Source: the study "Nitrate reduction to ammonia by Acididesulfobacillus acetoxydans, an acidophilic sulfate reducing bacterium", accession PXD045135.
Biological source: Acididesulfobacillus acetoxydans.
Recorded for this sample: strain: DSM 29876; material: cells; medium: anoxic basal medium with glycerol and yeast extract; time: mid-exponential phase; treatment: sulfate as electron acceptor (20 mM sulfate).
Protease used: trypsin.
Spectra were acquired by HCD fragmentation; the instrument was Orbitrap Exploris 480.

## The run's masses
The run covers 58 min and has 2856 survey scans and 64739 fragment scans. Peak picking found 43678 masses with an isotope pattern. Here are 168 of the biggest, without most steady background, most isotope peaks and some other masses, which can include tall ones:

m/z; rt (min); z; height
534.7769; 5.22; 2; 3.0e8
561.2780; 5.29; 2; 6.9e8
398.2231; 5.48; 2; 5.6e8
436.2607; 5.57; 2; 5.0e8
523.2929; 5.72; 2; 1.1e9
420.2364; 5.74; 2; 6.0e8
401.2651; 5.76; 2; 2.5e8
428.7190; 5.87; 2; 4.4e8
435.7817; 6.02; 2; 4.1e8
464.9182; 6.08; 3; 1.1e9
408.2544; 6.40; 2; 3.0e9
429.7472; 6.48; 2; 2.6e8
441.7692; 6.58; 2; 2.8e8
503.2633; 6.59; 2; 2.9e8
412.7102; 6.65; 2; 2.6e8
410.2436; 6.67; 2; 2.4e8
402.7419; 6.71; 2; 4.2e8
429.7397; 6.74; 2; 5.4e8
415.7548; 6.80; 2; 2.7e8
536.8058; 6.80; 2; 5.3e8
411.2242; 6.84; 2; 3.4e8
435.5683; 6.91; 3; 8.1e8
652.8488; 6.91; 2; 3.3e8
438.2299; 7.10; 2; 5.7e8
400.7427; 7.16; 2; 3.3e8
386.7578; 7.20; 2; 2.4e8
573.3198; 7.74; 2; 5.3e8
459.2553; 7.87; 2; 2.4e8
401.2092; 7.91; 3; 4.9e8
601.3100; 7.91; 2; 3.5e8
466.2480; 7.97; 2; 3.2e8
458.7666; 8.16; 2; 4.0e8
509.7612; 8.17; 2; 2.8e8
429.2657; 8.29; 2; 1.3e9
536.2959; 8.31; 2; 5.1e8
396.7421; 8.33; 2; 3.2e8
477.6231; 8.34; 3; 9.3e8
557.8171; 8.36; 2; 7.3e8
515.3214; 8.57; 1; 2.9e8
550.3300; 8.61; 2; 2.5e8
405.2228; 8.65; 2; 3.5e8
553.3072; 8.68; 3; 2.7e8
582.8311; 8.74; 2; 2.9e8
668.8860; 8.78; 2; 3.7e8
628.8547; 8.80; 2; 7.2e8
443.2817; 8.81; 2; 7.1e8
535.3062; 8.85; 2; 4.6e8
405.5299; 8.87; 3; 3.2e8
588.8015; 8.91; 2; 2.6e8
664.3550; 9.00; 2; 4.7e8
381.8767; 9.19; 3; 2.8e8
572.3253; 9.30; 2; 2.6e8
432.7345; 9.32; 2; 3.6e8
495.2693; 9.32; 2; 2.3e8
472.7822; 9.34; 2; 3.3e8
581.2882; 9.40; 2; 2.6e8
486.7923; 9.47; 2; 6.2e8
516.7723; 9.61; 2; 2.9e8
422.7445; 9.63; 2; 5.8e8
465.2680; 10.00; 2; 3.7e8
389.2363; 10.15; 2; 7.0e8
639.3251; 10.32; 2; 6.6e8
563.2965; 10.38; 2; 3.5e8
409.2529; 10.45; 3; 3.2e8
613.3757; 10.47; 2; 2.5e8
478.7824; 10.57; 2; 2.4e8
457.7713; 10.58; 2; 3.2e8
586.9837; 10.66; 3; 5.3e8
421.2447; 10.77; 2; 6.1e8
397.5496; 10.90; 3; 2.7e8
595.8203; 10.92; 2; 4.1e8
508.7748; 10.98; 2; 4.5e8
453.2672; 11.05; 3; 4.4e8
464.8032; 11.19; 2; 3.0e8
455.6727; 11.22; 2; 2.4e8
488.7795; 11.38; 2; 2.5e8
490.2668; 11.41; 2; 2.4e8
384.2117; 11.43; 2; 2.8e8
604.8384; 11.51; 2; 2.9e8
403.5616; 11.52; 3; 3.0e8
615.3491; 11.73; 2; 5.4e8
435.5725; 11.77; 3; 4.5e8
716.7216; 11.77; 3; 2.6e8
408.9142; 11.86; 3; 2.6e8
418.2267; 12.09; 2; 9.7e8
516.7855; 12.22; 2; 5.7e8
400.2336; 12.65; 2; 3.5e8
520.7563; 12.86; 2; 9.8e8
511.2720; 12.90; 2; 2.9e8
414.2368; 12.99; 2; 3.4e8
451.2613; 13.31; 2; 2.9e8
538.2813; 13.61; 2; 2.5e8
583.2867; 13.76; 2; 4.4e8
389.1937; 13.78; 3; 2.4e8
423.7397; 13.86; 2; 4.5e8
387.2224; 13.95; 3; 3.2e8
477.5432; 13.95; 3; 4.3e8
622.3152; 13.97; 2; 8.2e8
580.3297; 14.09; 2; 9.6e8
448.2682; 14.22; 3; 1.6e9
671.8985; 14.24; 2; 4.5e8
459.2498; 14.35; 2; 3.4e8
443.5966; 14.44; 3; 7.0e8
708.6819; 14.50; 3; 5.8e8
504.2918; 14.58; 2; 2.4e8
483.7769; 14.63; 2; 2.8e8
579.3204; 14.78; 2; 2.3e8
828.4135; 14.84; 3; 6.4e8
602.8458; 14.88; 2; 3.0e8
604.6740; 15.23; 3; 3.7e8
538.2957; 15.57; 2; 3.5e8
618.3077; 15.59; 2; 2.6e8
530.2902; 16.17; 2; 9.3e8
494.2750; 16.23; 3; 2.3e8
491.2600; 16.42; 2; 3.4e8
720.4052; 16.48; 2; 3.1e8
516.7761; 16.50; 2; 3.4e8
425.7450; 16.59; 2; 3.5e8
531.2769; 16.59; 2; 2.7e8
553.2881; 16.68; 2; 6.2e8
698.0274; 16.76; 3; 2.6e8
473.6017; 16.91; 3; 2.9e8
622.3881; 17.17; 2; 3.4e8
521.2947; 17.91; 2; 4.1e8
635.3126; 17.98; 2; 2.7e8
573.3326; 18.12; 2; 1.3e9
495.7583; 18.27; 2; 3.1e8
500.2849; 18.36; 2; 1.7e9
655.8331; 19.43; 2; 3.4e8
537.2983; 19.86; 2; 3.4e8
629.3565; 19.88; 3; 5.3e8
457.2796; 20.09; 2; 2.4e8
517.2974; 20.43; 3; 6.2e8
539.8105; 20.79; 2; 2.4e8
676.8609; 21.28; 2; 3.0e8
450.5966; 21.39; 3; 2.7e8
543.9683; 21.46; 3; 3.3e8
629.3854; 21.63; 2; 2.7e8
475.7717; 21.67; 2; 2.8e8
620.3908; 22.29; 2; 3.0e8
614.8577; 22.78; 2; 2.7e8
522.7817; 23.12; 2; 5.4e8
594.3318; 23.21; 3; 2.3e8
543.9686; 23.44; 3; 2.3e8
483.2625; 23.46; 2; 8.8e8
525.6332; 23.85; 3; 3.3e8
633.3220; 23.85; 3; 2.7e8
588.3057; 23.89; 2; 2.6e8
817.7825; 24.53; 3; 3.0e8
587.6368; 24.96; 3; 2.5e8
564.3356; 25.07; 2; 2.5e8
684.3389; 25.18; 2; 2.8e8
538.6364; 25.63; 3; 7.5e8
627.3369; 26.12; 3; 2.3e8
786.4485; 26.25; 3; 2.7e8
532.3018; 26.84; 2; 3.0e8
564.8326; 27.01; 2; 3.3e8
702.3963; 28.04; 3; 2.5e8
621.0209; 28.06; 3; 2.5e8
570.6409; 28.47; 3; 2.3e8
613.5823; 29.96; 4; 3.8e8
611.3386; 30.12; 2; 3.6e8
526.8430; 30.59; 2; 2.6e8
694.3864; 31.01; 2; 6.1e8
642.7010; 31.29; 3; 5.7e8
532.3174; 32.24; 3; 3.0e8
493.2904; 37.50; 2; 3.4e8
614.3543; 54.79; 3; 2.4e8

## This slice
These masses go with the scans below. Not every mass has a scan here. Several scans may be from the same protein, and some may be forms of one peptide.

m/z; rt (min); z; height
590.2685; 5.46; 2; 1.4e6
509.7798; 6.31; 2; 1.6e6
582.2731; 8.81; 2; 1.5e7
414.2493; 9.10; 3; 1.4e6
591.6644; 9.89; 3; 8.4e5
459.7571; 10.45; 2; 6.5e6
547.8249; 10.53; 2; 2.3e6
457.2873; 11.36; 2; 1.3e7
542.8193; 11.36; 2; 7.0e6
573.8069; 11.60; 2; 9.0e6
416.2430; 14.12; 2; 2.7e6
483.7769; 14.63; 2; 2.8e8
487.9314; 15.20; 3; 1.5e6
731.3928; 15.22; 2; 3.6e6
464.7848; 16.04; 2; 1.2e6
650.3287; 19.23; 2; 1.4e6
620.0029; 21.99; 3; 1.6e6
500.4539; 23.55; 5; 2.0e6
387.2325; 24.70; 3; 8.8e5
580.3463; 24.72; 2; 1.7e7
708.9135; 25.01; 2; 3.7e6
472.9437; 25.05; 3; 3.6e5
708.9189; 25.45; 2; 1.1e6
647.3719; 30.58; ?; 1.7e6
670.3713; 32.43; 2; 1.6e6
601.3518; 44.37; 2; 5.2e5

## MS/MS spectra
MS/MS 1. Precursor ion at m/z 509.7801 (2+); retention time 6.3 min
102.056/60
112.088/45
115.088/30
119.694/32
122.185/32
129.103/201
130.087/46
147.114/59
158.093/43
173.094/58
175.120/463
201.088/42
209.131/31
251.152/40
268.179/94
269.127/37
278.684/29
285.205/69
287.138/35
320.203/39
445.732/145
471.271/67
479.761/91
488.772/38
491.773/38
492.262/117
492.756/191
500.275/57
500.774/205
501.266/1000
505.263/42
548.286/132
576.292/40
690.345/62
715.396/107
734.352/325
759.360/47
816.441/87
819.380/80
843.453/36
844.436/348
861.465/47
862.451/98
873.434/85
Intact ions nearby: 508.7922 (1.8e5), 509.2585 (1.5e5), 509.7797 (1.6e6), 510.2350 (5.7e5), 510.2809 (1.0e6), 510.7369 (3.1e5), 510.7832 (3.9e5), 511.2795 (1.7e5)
Proposed sequence: KRGELMER
Assignment confidence: very strong
Source protein: Malonyl CoA-acyl carrier protein transacylase (DEACI_0863, A0A8S0W501)
Labelled peaks:
parent-NH3(2+) 501.27
y1 175.12
b7 844.44
y6 734.35
parent-H2O(2+) 500.77
y7(2+) 445.73
y4 548.29
b6 715.40
b2-NH3 268.18
a7 816.44
y7-NH3 873.43
b2 285.21
b4 471.27
Imm-E 102.06
Imm-R-NH3 112.09
y1-NH3 158.09
y2-NH3 287.14

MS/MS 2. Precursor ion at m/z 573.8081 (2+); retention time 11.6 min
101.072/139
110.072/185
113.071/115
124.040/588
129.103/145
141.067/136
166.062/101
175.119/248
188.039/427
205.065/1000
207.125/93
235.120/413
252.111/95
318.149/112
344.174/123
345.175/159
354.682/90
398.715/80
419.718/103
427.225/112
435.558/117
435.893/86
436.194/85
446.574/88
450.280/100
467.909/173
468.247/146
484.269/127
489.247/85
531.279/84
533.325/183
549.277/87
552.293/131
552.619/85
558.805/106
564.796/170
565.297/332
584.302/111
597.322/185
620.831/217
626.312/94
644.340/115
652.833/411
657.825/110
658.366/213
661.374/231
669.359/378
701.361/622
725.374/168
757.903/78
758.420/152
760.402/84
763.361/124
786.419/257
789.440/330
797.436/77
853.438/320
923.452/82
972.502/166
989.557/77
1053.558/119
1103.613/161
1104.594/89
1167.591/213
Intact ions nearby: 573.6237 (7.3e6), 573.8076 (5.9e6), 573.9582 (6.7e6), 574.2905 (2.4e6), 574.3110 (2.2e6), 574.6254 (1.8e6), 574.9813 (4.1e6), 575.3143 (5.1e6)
Proposed sequence: SGSTRSPIWR
Assignment confidence: strong
Source protein: Large ribosomal subunit protein uL4 (rplD, A0A8S0WEH9)
Labelled peaks:
parent-NH3(2+) 565.30
b8 786.42
y1 175.12
y5 658.37
b9 972.50
a8 758.42
y2-NH3 344.17
b5 489.25
Probably co-isolated: GM(+15.99)LPHNSLGAQM(+15.99)FRK (3+), giving b2 205.07, b3 318.15, y4 597.32, y7 853.44, b9 923.45, y9 1053.56

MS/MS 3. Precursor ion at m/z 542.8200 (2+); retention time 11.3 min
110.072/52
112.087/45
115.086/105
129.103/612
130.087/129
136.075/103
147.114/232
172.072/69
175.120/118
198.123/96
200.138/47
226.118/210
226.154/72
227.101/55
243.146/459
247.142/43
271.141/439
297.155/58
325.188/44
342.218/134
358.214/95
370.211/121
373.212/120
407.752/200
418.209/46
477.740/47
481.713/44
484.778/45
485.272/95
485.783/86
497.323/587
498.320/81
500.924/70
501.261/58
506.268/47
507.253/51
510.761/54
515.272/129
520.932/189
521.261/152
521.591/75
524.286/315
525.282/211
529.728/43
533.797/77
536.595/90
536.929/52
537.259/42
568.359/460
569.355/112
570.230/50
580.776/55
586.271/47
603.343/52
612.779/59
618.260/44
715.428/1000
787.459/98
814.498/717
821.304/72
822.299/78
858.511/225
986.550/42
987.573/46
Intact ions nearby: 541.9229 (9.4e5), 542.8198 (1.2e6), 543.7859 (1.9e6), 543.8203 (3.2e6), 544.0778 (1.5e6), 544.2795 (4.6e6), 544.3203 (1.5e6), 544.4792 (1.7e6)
Proposed sequence: GGGVVFAPKPR
Assignment confidence: very strong
Source protein: Large ribosomal subunit protein uL4 (rplD, A0A8S0WEH9)
Labelled peaks:
y6 715.43
y7 814.50
y4 497.32
y5 568.36
a4 243.15
b4 271.14
y7(2+) 407.75
b5 370.21
y1 175.12
y6(2+) 358.21
int(PK) 226.15
b3 172.07
Imm-R-NH3 112.09

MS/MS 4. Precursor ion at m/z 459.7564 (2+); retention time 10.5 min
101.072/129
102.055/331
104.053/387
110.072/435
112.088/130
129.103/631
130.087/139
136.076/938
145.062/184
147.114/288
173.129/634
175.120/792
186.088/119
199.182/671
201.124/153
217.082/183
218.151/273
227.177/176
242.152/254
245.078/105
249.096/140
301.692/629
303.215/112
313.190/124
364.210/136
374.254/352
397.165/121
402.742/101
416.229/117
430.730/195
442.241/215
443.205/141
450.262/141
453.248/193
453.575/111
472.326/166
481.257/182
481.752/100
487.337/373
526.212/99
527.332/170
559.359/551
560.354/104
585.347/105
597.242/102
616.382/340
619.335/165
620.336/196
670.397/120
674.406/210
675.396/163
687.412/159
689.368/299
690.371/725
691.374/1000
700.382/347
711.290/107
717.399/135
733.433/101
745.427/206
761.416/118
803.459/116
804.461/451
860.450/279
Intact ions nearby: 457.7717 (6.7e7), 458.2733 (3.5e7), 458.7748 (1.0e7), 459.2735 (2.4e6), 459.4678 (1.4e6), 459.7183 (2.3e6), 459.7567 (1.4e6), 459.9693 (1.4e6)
Proposed sequence: SGSQSALLR
Assignment confidence: strong
Source protein: Large ribosomal subunit protein uL4 (rplD, A0A8S0WEH9)
Labelled peaks:
y1 175.12
y5 559.36
b2 145.06
y4 472.33
y6 687.41
Imm-R-NH3 112.09
Imm-Q 101.07
y6-NH3 670.40
Probably co-isolated: MQHEANYTDEELAKR (4+), giving y2 303.22, y3 374.25, b3 397.17, y4 487.34, b4 526.21, y5 616.38, b6 711.29, y6 745.43, y7 860.45

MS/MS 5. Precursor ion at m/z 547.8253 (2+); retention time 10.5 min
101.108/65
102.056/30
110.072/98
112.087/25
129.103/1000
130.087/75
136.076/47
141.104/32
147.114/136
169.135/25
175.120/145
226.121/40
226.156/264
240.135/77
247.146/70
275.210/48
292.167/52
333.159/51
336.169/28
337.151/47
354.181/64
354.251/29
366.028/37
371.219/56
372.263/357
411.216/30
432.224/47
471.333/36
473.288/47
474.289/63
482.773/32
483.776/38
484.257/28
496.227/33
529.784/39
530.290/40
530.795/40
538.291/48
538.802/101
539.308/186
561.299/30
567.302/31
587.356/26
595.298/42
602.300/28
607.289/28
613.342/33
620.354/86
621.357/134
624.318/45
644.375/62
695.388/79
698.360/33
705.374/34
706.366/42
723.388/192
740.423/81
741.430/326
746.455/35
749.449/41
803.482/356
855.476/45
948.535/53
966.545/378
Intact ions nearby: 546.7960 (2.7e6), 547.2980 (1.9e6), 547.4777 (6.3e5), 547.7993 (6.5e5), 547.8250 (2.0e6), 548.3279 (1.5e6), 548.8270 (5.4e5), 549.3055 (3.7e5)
Proposed sequence: KYGFQVPKK
Assignment confidence: very strong
Source protein: Large ribosomal subunit protein uL4 (rplD, A0A8S0WEH9)
Labelled peaks:
y1-H2O 129.10
y8 966.55
y3 372.26
y7 803.48
b6 723.39
parent-NH3(2+) 539.31
y1 147.11
a6 695.39
y1-NH3 130.09
a1 101.11
b8 948.54
b2 292.17
int(GFQ) 333.16
y2 275.21
int(GFQV) 432.22
Imm-Y 136.08
b5 624.32
b6-NH3 706.37
y8(2+) 483.78
y4 471.33
y6 746.46
b6-H2O 705.37
y3-H2O 354.25
b5-NH3 607.29

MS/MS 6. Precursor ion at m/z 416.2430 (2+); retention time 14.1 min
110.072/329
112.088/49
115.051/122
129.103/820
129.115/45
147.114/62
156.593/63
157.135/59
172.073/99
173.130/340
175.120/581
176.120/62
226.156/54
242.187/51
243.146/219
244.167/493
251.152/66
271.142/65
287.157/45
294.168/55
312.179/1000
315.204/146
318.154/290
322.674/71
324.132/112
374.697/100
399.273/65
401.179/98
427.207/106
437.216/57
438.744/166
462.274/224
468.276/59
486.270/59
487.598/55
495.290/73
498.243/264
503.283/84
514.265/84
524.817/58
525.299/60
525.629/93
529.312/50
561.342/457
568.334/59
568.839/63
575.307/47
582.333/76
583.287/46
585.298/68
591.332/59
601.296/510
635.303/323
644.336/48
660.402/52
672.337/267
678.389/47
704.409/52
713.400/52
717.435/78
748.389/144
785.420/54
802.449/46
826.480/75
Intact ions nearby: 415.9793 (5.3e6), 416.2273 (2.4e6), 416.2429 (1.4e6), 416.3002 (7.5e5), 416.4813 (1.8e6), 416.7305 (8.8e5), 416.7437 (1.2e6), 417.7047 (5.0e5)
Compared with scan 3, the neutral mass is about 253.15 Da lighter. The peaks in common include that scan's b3 and b4. Moved by the same mass: scan 3's y4 to 244.17 (y2 here), y5 to 315.20 (y3 here), y6 to 462.27 (y4 here), y7 to 561.34 (y5 here).
Proposed sequence: GGGVVFAPK
Assignment confidence: very strong
Source protein: Large ribosomal subunit protein uL4 (rplD, A0A8S0WEH9)
Labelled peaks:
y1-H2O 129.10
y2 244.17
y5 561.34
y4 462.27
a4 243.15
y3 315.20
b2 115.05
b3 172.07
y7 717.44
b4 271.14
y1 147.11
y2-H2O 226.16

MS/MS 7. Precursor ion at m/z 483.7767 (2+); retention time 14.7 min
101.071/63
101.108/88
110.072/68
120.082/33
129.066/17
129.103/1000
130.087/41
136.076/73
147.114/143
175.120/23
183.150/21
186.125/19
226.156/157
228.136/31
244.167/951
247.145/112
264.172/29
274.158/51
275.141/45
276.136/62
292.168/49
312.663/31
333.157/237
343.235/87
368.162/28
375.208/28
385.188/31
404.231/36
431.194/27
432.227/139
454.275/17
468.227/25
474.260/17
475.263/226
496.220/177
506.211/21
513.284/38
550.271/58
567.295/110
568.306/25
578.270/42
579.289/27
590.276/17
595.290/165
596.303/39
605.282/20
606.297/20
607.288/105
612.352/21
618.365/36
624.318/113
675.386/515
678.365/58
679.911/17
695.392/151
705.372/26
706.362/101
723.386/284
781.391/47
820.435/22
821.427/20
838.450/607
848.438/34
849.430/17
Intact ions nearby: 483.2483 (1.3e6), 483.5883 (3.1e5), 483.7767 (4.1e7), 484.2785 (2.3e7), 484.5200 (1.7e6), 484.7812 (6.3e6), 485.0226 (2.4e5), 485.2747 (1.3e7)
Against scan 5, the neutral mass is about 128.10 Da lighter. Shared peaks include scan 5's b2, b5, b6 and y1. Shifted by that mass: scan 5's b8 to 820.44 (b7 here), y3 to 244.17 (y2 here), y4 to 343.24 (y3 here), y6 to 618.37 (y5 here), y7 to 675.39 (y6 here).
Proposed sequence: KYGFQVPK
Assignment confidence: very strong
Source protein: Large ribosomal subunit protein uL4 (rplD, A0A8S0WEH9)
Labelled peaks:
y1-H2O 129.10
y2 244.17
y7 838.45
y6 675.39
b6 723.39
int(GFQ) 333.16
parent-NH3(2+) 475.26
int(YGFQ) 496.22
y2-H2O 226.16
a6 695.39
y1 147.11
int(GFQV) 432.23
b5 624.32
b5-NH3 607.29
b6-NH3 706.36
a1 101.11
y3 343.24
Imm-Y 136.08
Imm-Q 101.07
int(FQ) 276.14
b2-H2O 274.16
b2 292.17
b2-NH3 275.14
y1-NH3 130.09
y5 618.37
Imm-F 120.08
int(QV) 228.14
b5(2+) 312.66
a2 264.17
int(YGF) 368.16
b6-H2O 705.37
b7 820.44
y7-NH3 821.43

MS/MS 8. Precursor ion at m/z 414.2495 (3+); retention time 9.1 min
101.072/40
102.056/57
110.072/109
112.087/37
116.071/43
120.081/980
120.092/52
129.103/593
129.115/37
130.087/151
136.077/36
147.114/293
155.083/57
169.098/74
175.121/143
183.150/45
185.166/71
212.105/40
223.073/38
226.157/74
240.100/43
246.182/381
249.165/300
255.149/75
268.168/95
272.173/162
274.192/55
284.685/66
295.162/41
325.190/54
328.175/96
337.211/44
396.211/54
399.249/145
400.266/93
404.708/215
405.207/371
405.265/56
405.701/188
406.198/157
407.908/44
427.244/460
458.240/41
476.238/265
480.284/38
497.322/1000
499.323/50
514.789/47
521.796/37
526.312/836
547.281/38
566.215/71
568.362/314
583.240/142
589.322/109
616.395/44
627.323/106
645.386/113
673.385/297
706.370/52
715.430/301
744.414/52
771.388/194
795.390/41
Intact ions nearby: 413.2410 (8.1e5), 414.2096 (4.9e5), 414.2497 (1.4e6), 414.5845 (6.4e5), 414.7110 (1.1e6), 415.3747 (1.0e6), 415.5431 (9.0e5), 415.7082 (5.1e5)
Compared with scan 3, the neutral mass is about 156.10 Da heavier. The peaks in common include scan 3's y1, y4, y5 and y6. Moved by the same mass: scan 3's b3 to 328.18 (b4 here), b4 to 427.24 (b5 here), b5 to 526.31 (b6 here).
Proposed sequence: RGGGVVFAPKPR
Assignment confidence: very strong
Source protein: Large ribosomal subunit protein uL4 (rplD, A0A8S0WEH9)
Labelled peaks:
y4 497.32
Imm-F 120.08
b6 526.31
b5 427.24
y5 568.36
y6 715.43
y4(2+) 249.17
b7 673.39
y2 272.17
a5 399.25
y1 175.12
a7 645.39
b4 328.18
y3 400.27
y2-NH3 255.15
int(AP) 169.10
int(PK) 226.16
y5(2+) 284.69
b8 744.41
Imm-R-NH3 112.09
a1 129.12
b3(2+) 136.08

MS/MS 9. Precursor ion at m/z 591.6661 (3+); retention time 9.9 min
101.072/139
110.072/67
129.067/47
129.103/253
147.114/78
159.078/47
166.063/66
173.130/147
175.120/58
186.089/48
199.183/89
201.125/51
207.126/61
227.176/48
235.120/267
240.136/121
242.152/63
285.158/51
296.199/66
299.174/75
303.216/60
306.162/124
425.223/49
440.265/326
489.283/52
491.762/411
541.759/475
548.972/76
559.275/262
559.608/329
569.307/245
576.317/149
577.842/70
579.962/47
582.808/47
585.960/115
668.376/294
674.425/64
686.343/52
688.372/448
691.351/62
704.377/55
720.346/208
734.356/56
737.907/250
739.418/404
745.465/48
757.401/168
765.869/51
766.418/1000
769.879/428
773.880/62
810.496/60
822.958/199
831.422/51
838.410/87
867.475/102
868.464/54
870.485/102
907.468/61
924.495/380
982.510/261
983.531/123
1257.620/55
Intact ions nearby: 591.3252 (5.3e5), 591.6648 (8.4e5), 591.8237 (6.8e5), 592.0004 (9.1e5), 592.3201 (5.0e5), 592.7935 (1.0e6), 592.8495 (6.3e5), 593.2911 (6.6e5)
Proposed sequence: GALGVSDRGNTAASQLKK
Assignment confidence: strong
Source protein: Carbohydrate kinase PfkB (DEACI_0492, A0A8S0WA87)
Labelled peaks:
y15(2+) 766.42
y13(2+) 688.37
y1-H2O 129.10
y14(2+) 737.91
y16(2+) 822.96
a2 101.07
y1 147.11
b4 299.17
y6 674.43
b3 242.15
b14 1257.62
y7 745.47
b2 129.07
Probably co-isolated: ASVGQAVEPAPR (2+), giving b2 159.08, y1 175.12, y4 440.27, y5 569.31, y6 668.38, y7 739.42, y8 867.48, y9 924.50

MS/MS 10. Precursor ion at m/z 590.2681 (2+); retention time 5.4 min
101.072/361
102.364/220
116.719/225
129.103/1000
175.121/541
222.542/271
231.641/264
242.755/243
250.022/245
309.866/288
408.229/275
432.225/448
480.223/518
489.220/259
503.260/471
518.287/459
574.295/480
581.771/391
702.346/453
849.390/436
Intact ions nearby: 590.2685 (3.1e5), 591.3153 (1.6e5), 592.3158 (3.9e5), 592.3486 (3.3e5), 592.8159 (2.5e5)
Proposed sequence: MAQM(+15.99)QAAEQR
Assignment confidence: very strong
Source protein: Ketoisovalerate oxidoreductase subunit VorB (DEACI_0621, A0A8S0Y1U5)
Labelled peaks:
y1 175.12
y8-H2O(2+) 480.22
y5 574.30
y4 503.26
y6 702.35
y3 432.23
y7 849.39
Imm-Q 101.07
y8(2+) 489.22

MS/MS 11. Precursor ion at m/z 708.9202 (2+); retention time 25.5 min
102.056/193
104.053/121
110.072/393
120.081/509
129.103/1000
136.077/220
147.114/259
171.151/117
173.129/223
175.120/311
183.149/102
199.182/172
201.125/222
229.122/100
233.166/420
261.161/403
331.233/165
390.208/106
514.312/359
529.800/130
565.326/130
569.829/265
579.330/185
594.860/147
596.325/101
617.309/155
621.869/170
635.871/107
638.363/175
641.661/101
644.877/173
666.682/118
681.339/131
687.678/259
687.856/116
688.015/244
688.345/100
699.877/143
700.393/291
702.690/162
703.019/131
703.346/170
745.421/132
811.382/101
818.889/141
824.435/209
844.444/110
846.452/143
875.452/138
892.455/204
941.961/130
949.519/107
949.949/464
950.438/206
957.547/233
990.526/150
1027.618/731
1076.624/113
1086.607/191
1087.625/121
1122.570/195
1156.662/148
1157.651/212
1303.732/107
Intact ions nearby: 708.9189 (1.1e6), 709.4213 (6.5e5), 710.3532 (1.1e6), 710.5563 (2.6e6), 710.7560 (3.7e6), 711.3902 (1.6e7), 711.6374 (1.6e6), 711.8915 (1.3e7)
Proposed sequence: TREMVKVLEALK
Assignment confidence: strong
Source protein: Large ribosomal subunit protein uL4 (rplD, A0A8S0WEH9)
Labelled peaks:
y1-H2O 129.10
parent-NH3(2+) 700.39
y1 147.11
b8 957.55
b10 1157.65
Imm-E 102.06
b9 1086.61
b10(2+) 579.33
y3 331.23
b5 617.31
b6 745.42
Imm-M 104.05
b11(2+) 635.87

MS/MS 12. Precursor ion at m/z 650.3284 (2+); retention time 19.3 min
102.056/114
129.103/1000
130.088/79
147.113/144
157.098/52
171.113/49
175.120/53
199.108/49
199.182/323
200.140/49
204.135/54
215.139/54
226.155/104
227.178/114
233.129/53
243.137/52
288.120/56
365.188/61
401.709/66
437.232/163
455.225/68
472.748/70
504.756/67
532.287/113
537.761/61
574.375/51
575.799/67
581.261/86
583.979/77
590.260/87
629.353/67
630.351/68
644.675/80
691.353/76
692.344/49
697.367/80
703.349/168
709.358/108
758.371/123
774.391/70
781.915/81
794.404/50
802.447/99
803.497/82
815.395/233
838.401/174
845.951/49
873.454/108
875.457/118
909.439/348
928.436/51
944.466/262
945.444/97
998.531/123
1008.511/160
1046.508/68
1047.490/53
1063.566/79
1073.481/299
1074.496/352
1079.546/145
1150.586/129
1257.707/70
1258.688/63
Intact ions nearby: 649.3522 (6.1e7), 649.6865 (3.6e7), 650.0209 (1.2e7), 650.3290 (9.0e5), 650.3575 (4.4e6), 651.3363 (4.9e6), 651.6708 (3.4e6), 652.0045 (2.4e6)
Proposed sequence: LIEEGPEDELR
Assignment confidence: strong
Source protein: Malonyl CoA-acyl carrier protein transacylase (DEACI_0863, A0A8S0W501)
Labelled peaks:
a2 199.18
y9 1073.48
y7 815.40
y6 758.37
Imm-E 102.06
b2 227.18
y1 175.12

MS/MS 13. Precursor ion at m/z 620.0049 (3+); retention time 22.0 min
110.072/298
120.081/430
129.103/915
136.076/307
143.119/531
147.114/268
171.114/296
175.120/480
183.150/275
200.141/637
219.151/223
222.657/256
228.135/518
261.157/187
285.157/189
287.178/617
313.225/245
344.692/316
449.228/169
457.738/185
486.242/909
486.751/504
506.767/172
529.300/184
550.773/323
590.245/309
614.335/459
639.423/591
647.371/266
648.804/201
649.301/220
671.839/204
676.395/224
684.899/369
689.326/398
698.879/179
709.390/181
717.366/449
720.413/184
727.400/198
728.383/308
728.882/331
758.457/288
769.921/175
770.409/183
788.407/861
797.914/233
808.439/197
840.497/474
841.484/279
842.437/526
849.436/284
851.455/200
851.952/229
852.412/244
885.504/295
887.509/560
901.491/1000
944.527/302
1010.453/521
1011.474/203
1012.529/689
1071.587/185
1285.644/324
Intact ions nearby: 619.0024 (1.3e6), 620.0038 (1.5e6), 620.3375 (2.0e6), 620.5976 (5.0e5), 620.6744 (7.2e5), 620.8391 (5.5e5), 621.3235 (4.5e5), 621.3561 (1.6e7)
Proposed sequence: FVRLIEEGPEDELRR
Assignment confidence: very strong
Source protein: Malonyl CoA-acyl carrier protein transacylase (DEACI_0863, A0A8S0W501)
Labelled peaks:
y8(2+) 486.24
y4(2+) 287.18
b7 887.51
b14(2+) 842.44
y1 175.12
parent-NH3(3+) 614.34
Imm-F 120.08
y12(2+)+i 728.88
b11 1285.64
y9(2+) 550.77
y5(2+) 344.69
y12(2+) 728.38
b8 944.53
b6 758.46
y3(2+) 222.66
y13-NH3(2+) 797.91
a2 219.15
y11(2+) 671.84
y7(2+) 457.74
y7-NH3(2+) 449.23

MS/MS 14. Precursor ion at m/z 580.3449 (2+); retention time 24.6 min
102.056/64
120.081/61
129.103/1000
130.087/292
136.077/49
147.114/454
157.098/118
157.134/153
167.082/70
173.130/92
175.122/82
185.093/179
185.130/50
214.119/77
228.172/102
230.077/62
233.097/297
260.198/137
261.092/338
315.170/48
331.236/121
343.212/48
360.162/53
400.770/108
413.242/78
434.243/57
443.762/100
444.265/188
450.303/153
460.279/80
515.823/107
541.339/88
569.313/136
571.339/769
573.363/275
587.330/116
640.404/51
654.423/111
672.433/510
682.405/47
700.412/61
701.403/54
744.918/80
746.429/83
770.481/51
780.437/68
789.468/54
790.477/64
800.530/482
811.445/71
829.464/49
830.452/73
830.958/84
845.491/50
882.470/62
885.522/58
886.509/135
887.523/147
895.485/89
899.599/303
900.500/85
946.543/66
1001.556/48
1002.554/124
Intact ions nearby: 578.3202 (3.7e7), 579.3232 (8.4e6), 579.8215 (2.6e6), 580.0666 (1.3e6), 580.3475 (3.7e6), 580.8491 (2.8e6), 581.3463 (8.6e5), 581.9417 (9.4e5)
Compared with scan 11, this peptide measures about 257.15 Da lighter. Shared peaks include scan 11's y1 and y3. Moved by the same mass: scan 11's b5 to 360.16 (b3 here), b8 to 700.41 (b6 here), b9 to 829.46 (b7 here), b10 to 900.50 (b8 here).
Proposed sequence: EMVKVLEALK
Assignment confidence: very strong
Source protein: Large ribosomal subunit protein uL4 (rplD, A0A8S0WEH9)
Labelled peaks:
y1-H2O 129.10
parent-H2O(2+) 571.34
y6 672.43
y7 800.53
y1 147.11
b2 261.09
y8 899.60
a2 233.10
y1-NH3 130.09
y5 573.36
int(AL-CO) 157.13
y8(2+) 450.30
y2 260.20
b5-H2O 569.31
y3 331.24
b5 587.33
y6-H2O 654.42
y7(2+) 400.77
y9(2+) 515.82
int(VK) 228.17
b8 900.50
y4 460.28
int(VLEA) 413.24
b7-H2O 811.45
a1 102.06
b6 700.41
b3 360.16
int(AL) 185.13
b7 829.46
b6-H2O 682.41
Probably co-isolated: VNTVQALWTK (2+), giving b2 214.12, b3 315.17, y3 434.24, y6 746.43, y7 845.49, y8 946.54

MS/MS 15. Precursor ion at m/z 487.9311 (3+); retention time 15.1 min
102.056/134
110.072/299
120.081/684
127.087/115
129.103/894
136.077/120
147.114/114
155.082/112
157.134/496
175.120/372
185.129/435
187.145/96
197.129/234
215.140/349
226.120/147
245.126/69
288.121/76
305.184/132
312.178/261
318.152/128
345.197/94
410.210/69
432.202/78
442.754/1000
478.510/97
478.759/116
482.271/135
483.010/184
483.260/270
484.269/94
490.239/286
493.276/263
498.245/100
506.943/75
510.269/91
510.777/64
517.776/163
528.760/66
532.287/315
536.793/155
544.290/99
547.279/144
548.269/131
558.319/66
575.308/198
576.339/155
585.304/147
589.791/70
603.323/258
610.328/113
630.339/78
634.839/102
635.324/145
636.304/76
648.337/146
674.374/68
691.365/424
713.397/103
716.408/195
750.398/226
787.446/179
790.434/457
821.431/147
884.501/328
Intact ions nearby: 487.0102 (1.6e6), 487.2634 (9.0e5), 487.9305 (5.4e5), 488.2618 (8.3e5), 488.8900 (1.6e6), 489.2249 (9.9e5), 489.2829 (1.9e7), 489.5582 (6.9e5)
Proposed sequence: ELFSTPAGQEVRK
Assignment confidence: very strong
Source protein: Malonyl CoA-acyl carrier protein transacylase (DEACI_0863, A0A8S0W501)
Labelled peaks:
y8(2+) 442.75
y1-H2O 129.10
Imm-F 120.08
a2 215.14
y8 884.50
y9(2+) 493.28
y6 716.41
y7 787.45
y10(2+) 536.79
int(PAG) 226.12
a1 102.06
y1 147.11
y11(2+) 610.33
y9-H2O(2+) 484.27

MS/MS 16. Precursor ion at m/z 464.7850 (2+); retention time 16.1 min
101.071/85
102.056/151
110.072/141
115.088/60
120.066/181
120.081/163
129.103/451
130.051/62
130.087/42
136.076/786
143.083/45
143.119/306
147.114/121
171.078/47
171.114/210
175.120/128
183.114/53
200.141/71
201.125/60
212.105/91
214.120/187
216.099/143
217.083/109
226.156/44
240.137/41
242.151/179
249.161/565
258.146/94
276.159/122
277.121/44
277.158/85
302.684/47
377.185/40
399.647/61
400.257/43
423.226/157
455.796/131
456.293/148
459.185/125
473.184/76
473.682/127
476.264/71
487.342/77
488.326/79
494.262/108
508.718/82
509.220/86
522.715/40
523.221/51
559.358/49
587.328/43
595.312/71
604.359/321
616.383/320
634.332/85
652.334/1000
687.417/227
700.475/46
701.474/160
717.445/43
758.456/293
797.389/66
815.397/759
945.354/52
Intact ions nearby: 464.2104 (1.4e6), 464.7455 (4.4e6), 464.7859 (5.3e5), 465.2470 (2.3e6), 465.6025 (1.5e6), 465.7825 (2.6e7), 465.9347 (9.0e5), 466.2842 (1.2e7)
Proposed sequence: GLAAGATLVR
Assignment confidence: very strong
Source protein: methylmalonate-semialdehyde dehydrogenase (CoA acylating) (DEACI_1159, A0A8S0Y2B4)
Labelled peaks:
y6 616.38
a2 143.12
y8 758.46
y7 687.42
b2 171.11
b3 242.15
y1 175.12
y4 488.33
y5 559.36
Probably co-isolated: IYGTAFEK (2+), giving y1 147.11, b2 277.16, y3 423.23, y4 494.26, y5 595.31, y6 652.33, y7 815.40

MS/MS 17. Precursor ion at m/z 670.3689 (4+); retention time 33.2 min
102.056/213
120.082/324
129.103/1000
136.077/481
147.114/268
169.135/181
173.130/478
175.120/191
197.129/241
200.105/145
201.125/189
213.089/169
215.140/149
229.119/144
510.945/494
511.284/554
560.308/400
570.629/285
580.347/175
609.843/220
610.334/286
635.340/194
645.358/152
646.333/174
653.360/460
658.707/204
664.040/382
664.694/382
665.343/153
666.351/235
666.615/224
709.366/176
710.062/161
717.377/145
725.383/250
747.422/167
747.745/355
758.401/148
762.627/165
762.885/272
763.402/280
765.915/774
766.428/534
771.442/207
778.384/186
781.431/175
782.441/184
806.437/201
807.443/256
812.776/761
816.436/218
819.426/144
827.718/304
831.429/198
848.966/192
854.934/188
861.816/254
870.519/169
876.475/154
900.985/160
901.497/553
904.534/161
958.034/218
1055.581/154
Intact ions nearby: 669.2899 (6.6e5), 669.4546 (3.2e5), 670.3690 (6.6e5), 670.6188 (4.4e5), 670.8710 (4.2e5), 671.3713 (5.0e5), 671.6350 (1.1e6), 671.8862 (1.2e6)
Proposed sequence: unidentified

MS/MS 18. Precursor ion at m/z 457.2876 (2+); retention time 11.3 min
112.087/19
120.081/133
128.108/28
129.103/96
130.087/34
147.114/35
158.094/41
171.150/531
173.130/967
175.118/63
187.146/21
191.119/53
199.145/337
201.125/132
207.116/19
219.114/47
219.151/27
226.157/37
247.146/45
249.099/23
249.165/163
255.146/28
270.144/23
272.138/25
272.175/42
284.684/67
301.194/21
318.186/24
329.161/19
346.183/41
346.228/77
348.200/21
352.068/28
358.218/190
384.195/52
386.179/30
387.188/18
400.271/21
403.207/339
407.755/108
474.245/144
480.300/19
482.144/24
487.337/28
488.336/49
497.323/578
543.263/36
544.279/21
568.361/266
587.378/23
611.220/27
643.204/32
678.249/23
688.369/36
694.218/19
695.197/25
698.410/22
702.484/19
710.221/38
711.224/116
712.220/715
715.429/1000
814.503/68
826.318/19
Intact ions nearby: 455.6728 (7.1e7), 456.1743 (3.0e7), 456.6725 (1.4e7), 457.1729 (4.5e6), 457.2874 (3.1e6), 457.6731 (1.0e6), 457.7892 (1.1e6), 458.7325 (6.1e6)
Relative to scan 3, the neutral mass is about 171.06 Da lighter. The two peak together, so the shorter may have broken off the longer in the ion source. The peaks in common include that scan's y1, y4, y5, y6, y6(2+), y7 and y7(2+). Shifted by that mass: that scan's b5 to 199.15 (b2 here).
Proposed sequence: VVFAPKPR
Assignment confidence: very strong
Source protein: Large ribosomal subunit protein uL4 (rplD, A0A8S0WEH9)
Labelled peaks:
y6 715.43
y4 497.32
a2 171.15
b2 199.15
y5 568.36
y6(2+) 358.22
y4(2+) 249.17
Imm-F 120.08
y7(2+) 407.76
y7 814.50
y5(2+) 284.68
y1 175.12
int(FA-CO) 191.12
int(FA) 219.11
int(VF) 247.15
y2 272.18
y1-NH3 158.09
int(PK) 226.16
y2-NH3 255.15
int(VF-CO) 219.15
int(VFA) 318.19
y6-NH3 698.41
y3 400.27
Imm-R-NH3 112.09
y4-NH3 480.30

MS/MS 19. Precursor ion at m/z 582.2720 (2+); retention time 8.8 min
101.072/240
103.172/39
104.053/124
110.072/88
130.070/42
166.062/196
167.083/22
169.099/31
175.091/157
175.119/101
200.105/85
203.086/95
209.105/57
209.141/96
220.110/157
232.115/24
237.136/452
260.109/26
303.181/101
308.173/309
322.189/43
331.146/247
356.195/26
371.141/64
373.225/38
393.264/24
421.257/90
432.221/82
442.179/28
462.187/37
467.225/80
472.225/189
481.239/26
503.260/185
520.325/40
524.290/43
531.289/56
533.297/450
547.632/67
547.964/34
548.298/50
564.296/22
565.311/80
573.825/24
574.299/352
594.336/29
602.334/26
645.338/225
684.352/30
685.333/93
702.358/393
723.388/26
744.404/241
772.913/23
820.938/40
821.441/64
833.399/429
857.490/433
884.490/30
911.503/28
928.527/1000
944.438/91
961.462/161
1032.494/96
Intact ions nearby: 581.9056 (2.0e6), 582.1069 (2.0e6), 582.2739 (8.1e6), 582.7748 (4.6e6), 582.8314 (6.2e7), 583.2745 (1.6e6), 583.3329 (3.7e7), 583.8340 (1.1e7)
Relative to scan 10, this peptide measures about 15.99 Da lighter. The peaks in common include scan 10's y1, y3, y4, y5 and y6. Moved by the same mass: that scan's y7 to 833.40.
Proposed sequence: MAQMQAAEQR
Assignment confidence: very strong
Source protein: Ketoisovalerate oxidoreductase subunit VorB (DEACI_0621, A0A8S0Y1U5)
Labelled peaks:
y7 833.40
y6 702.36
y5 574.30
b3 331.15
Imm-Q 101.07
y8-H2O(2+) 472.23
y4 503.26
y8 961.46
a2 175.09
Imm-M 104.05
y2 303.18
y1 175.12
y9 1032.49
b2 203.09
y6-NH3 685.33
y8-NH3 944.44
y3 432.22
b4 462.19
y6-H2O 684.35
Probably co-isolated: VHALVNGTPTR (2+), giving b2 237.14, b3 308.17, y3 373.23, b4 421.26, b5 520.33, y5 531.29, y6 645.34, y7 744.40, y8 857.49, y9 928.53

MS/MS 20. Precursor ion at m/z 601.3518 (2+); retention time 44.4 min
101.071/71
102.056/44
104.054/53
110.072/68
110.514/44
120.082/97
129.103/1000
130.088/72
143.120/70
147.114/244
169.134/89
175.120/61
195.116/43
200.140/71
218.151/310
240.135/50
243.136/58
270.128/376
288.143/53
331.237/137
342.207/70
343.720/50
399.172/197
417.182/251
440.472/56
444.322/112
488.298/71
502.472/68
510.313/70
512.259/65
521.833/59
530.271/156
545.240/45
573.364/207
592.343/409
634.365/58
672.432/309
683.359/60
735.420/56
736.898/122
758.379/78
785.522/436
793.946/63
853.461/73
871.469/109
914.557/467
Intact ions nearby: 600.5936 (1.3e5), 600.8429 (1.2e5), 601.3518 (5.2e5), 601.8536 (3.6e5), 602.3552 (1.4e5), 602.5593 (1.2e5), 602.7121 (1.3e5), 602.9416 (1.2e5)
Against scan 14, the neutral mass is about 42.01 Da heavier. Recurring here: that scan's y1, y3, y5 and y6. Moved by the same mass: scan 14's b7 to 871.47.
Proposed sequence: EMVK(+42.01)VLEALK
Assignment confidence: weak
Other contenders: (+42.01)-EMVKVLEALK [very weak]
Source protein: Large ribosomal subunit protein uL4 (rplD, A0A8S0WEH9), if the peptide is right
Labelled peaks, assuming the first:
y1-H2O 129.10
parent-H2O(2+) 592.34
y6 672.43
y1 147.11
y5 573.36
b4 530.27
y3 331.24
b7 871.47
b7-H2O 853.46
y1-NH3 130.09
Imm-K(ac) 143.12
int(VLE) 342.21
b4-H2O 512.26
Imm-M 104.05
a1 102.06

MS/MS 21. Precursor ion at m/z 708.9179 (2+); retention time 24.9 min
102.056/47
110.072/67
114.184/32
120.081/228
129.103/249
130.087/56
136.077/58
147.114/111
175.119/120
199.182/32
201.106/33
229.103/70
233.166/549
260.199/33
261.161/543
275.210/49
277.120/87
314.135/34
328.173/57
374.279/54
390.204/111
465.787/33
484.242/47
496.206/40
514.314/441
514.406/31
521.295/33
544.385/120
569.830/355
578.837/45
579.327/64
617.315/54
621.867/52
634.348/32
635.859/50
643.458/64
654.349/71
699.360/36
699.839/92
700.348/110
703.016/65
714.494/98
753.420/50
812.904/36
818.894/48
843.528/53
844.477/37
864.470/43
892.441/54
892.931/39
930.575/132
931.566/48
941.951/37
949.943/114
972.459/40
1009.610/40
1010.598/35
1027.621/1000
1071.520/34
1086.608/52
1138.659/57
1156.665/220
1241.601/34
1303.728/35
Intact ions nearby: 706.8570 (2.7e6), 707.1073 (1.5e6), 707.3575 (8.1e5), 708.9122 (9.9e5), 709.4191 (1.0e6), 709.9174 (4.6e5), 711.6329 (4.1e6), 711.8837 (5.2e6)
Same precursor as scan 11. Recurring here: scan 11's b5, b9, b10(2+), b11(2+) and y1.
Proposed sequence: TREMVKVLEALK
Assignment confidence: strong
Source protein: Large ribosomal subunit protein uL4 (rplD, A0A8S0WEH9)
Labelled peaks:
y1-H2O 129.10
y1 147.11
b10(2+) 579.33
y1-NH3 130.09
b5 617.32
b9 1086.61
b11(2+) 635.86
Imm-E 102.06
b7 844.48
y2 260.20

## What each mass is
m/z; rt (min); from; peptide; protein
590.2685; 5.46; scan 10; MAQM(+15.99)QAAEQR; Ketoisovalerate oxidoreductase subunit VorB (A0A8S0Y1U5)
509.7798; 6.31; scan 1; KRGELMER; Malonyl CoA-acyl carrier protein transacylase (A0A8S0W501)
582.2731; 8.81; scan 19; MAQMQAAEQR; Ketoisovalerate oxidoreductase subunit VorB (A0A8S0Y1U5)
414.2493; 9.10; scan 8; RGGGVVFAPKPR; rplD
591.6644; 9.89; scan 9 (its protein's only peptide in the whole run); GALGVSDRGNTAASQLKK; Carbohydrate kinase PfkB (A0A8S0WA87) (rests on one peptide)
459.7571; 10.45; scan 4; SGSQSALLR; rplD
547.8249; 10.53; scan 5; KYGFQVPKK; rplD
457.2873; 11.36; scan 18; VVFAPKPR; rplD
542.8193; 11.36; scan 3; GGGVVFAPKPR; rplD
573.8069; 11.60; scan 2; SGSTRSPIWR; rplD
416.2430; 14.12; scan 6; GGGVVFAPK; rplD
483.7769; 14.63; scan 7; KYGFQVPK; rplD
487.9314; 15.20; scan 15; ELFSTPAGQEVRK; Malonyl CoA-acyl carrier protein transacylase (A0A8S0W501)
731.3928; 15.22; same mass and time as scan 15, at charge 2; ELFSTPAGQEVRK; Malonyl CoA-acyl carrier protein transacylase (A0A8S0W501)
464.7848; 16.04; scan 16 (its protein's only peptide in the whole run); GLAAGATLVR; methylmalonate-semialdehyde dehydrogenase (CoA acylating) (A0A8S0Y2B4) (rests on one peptide)
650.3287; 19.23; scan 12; LIEEGPEDELR; Malonyl CoA-acyl carrier protein transacylase (A0A8S0W501)
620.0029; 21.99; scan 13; FVRLIEEGPEDELRR; Malonyl CoA-acyl carrier protein transacylase (A0A8S0W501)
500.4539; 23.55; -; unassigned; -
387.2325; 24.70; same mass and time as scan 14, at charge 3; EMVKVLEALK; rplD
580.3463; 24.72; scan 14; EMVKVLEALK; rplD
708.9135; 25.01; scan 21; TREMVKVLEALK; rplD
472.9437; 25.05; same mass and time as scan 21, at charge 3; TREMVKVLEALK; rplD
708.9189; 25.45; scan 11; TREMVKVLEALK; rplD
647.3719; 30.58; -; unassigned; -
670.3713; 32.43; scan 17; unassigned; -
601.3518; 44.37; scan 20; EMVK(+42.01)VLEALK (uncertain); rplD, if the peptide is right

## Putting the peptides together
- Scans 1, 12, 13 and 15: 4 peptides of Malonyl CoA-acyl carrier protein transacylase (DEACI_0863, A0A8S0W501). These scans cover residues 21-33, 43-57 and 114-121 of its 312 residues.
- Scans 2, 3, 4, 5, 6, 7, 8, 11, 14, 18 and 21: 10 peptides of Large ribosomal subunit protein uL4 (rplD, A0A8S0WEH9). These scans cover residues 46-54, 75-104 and 136-147 of its 207 residues. Scan 20 may belong here too.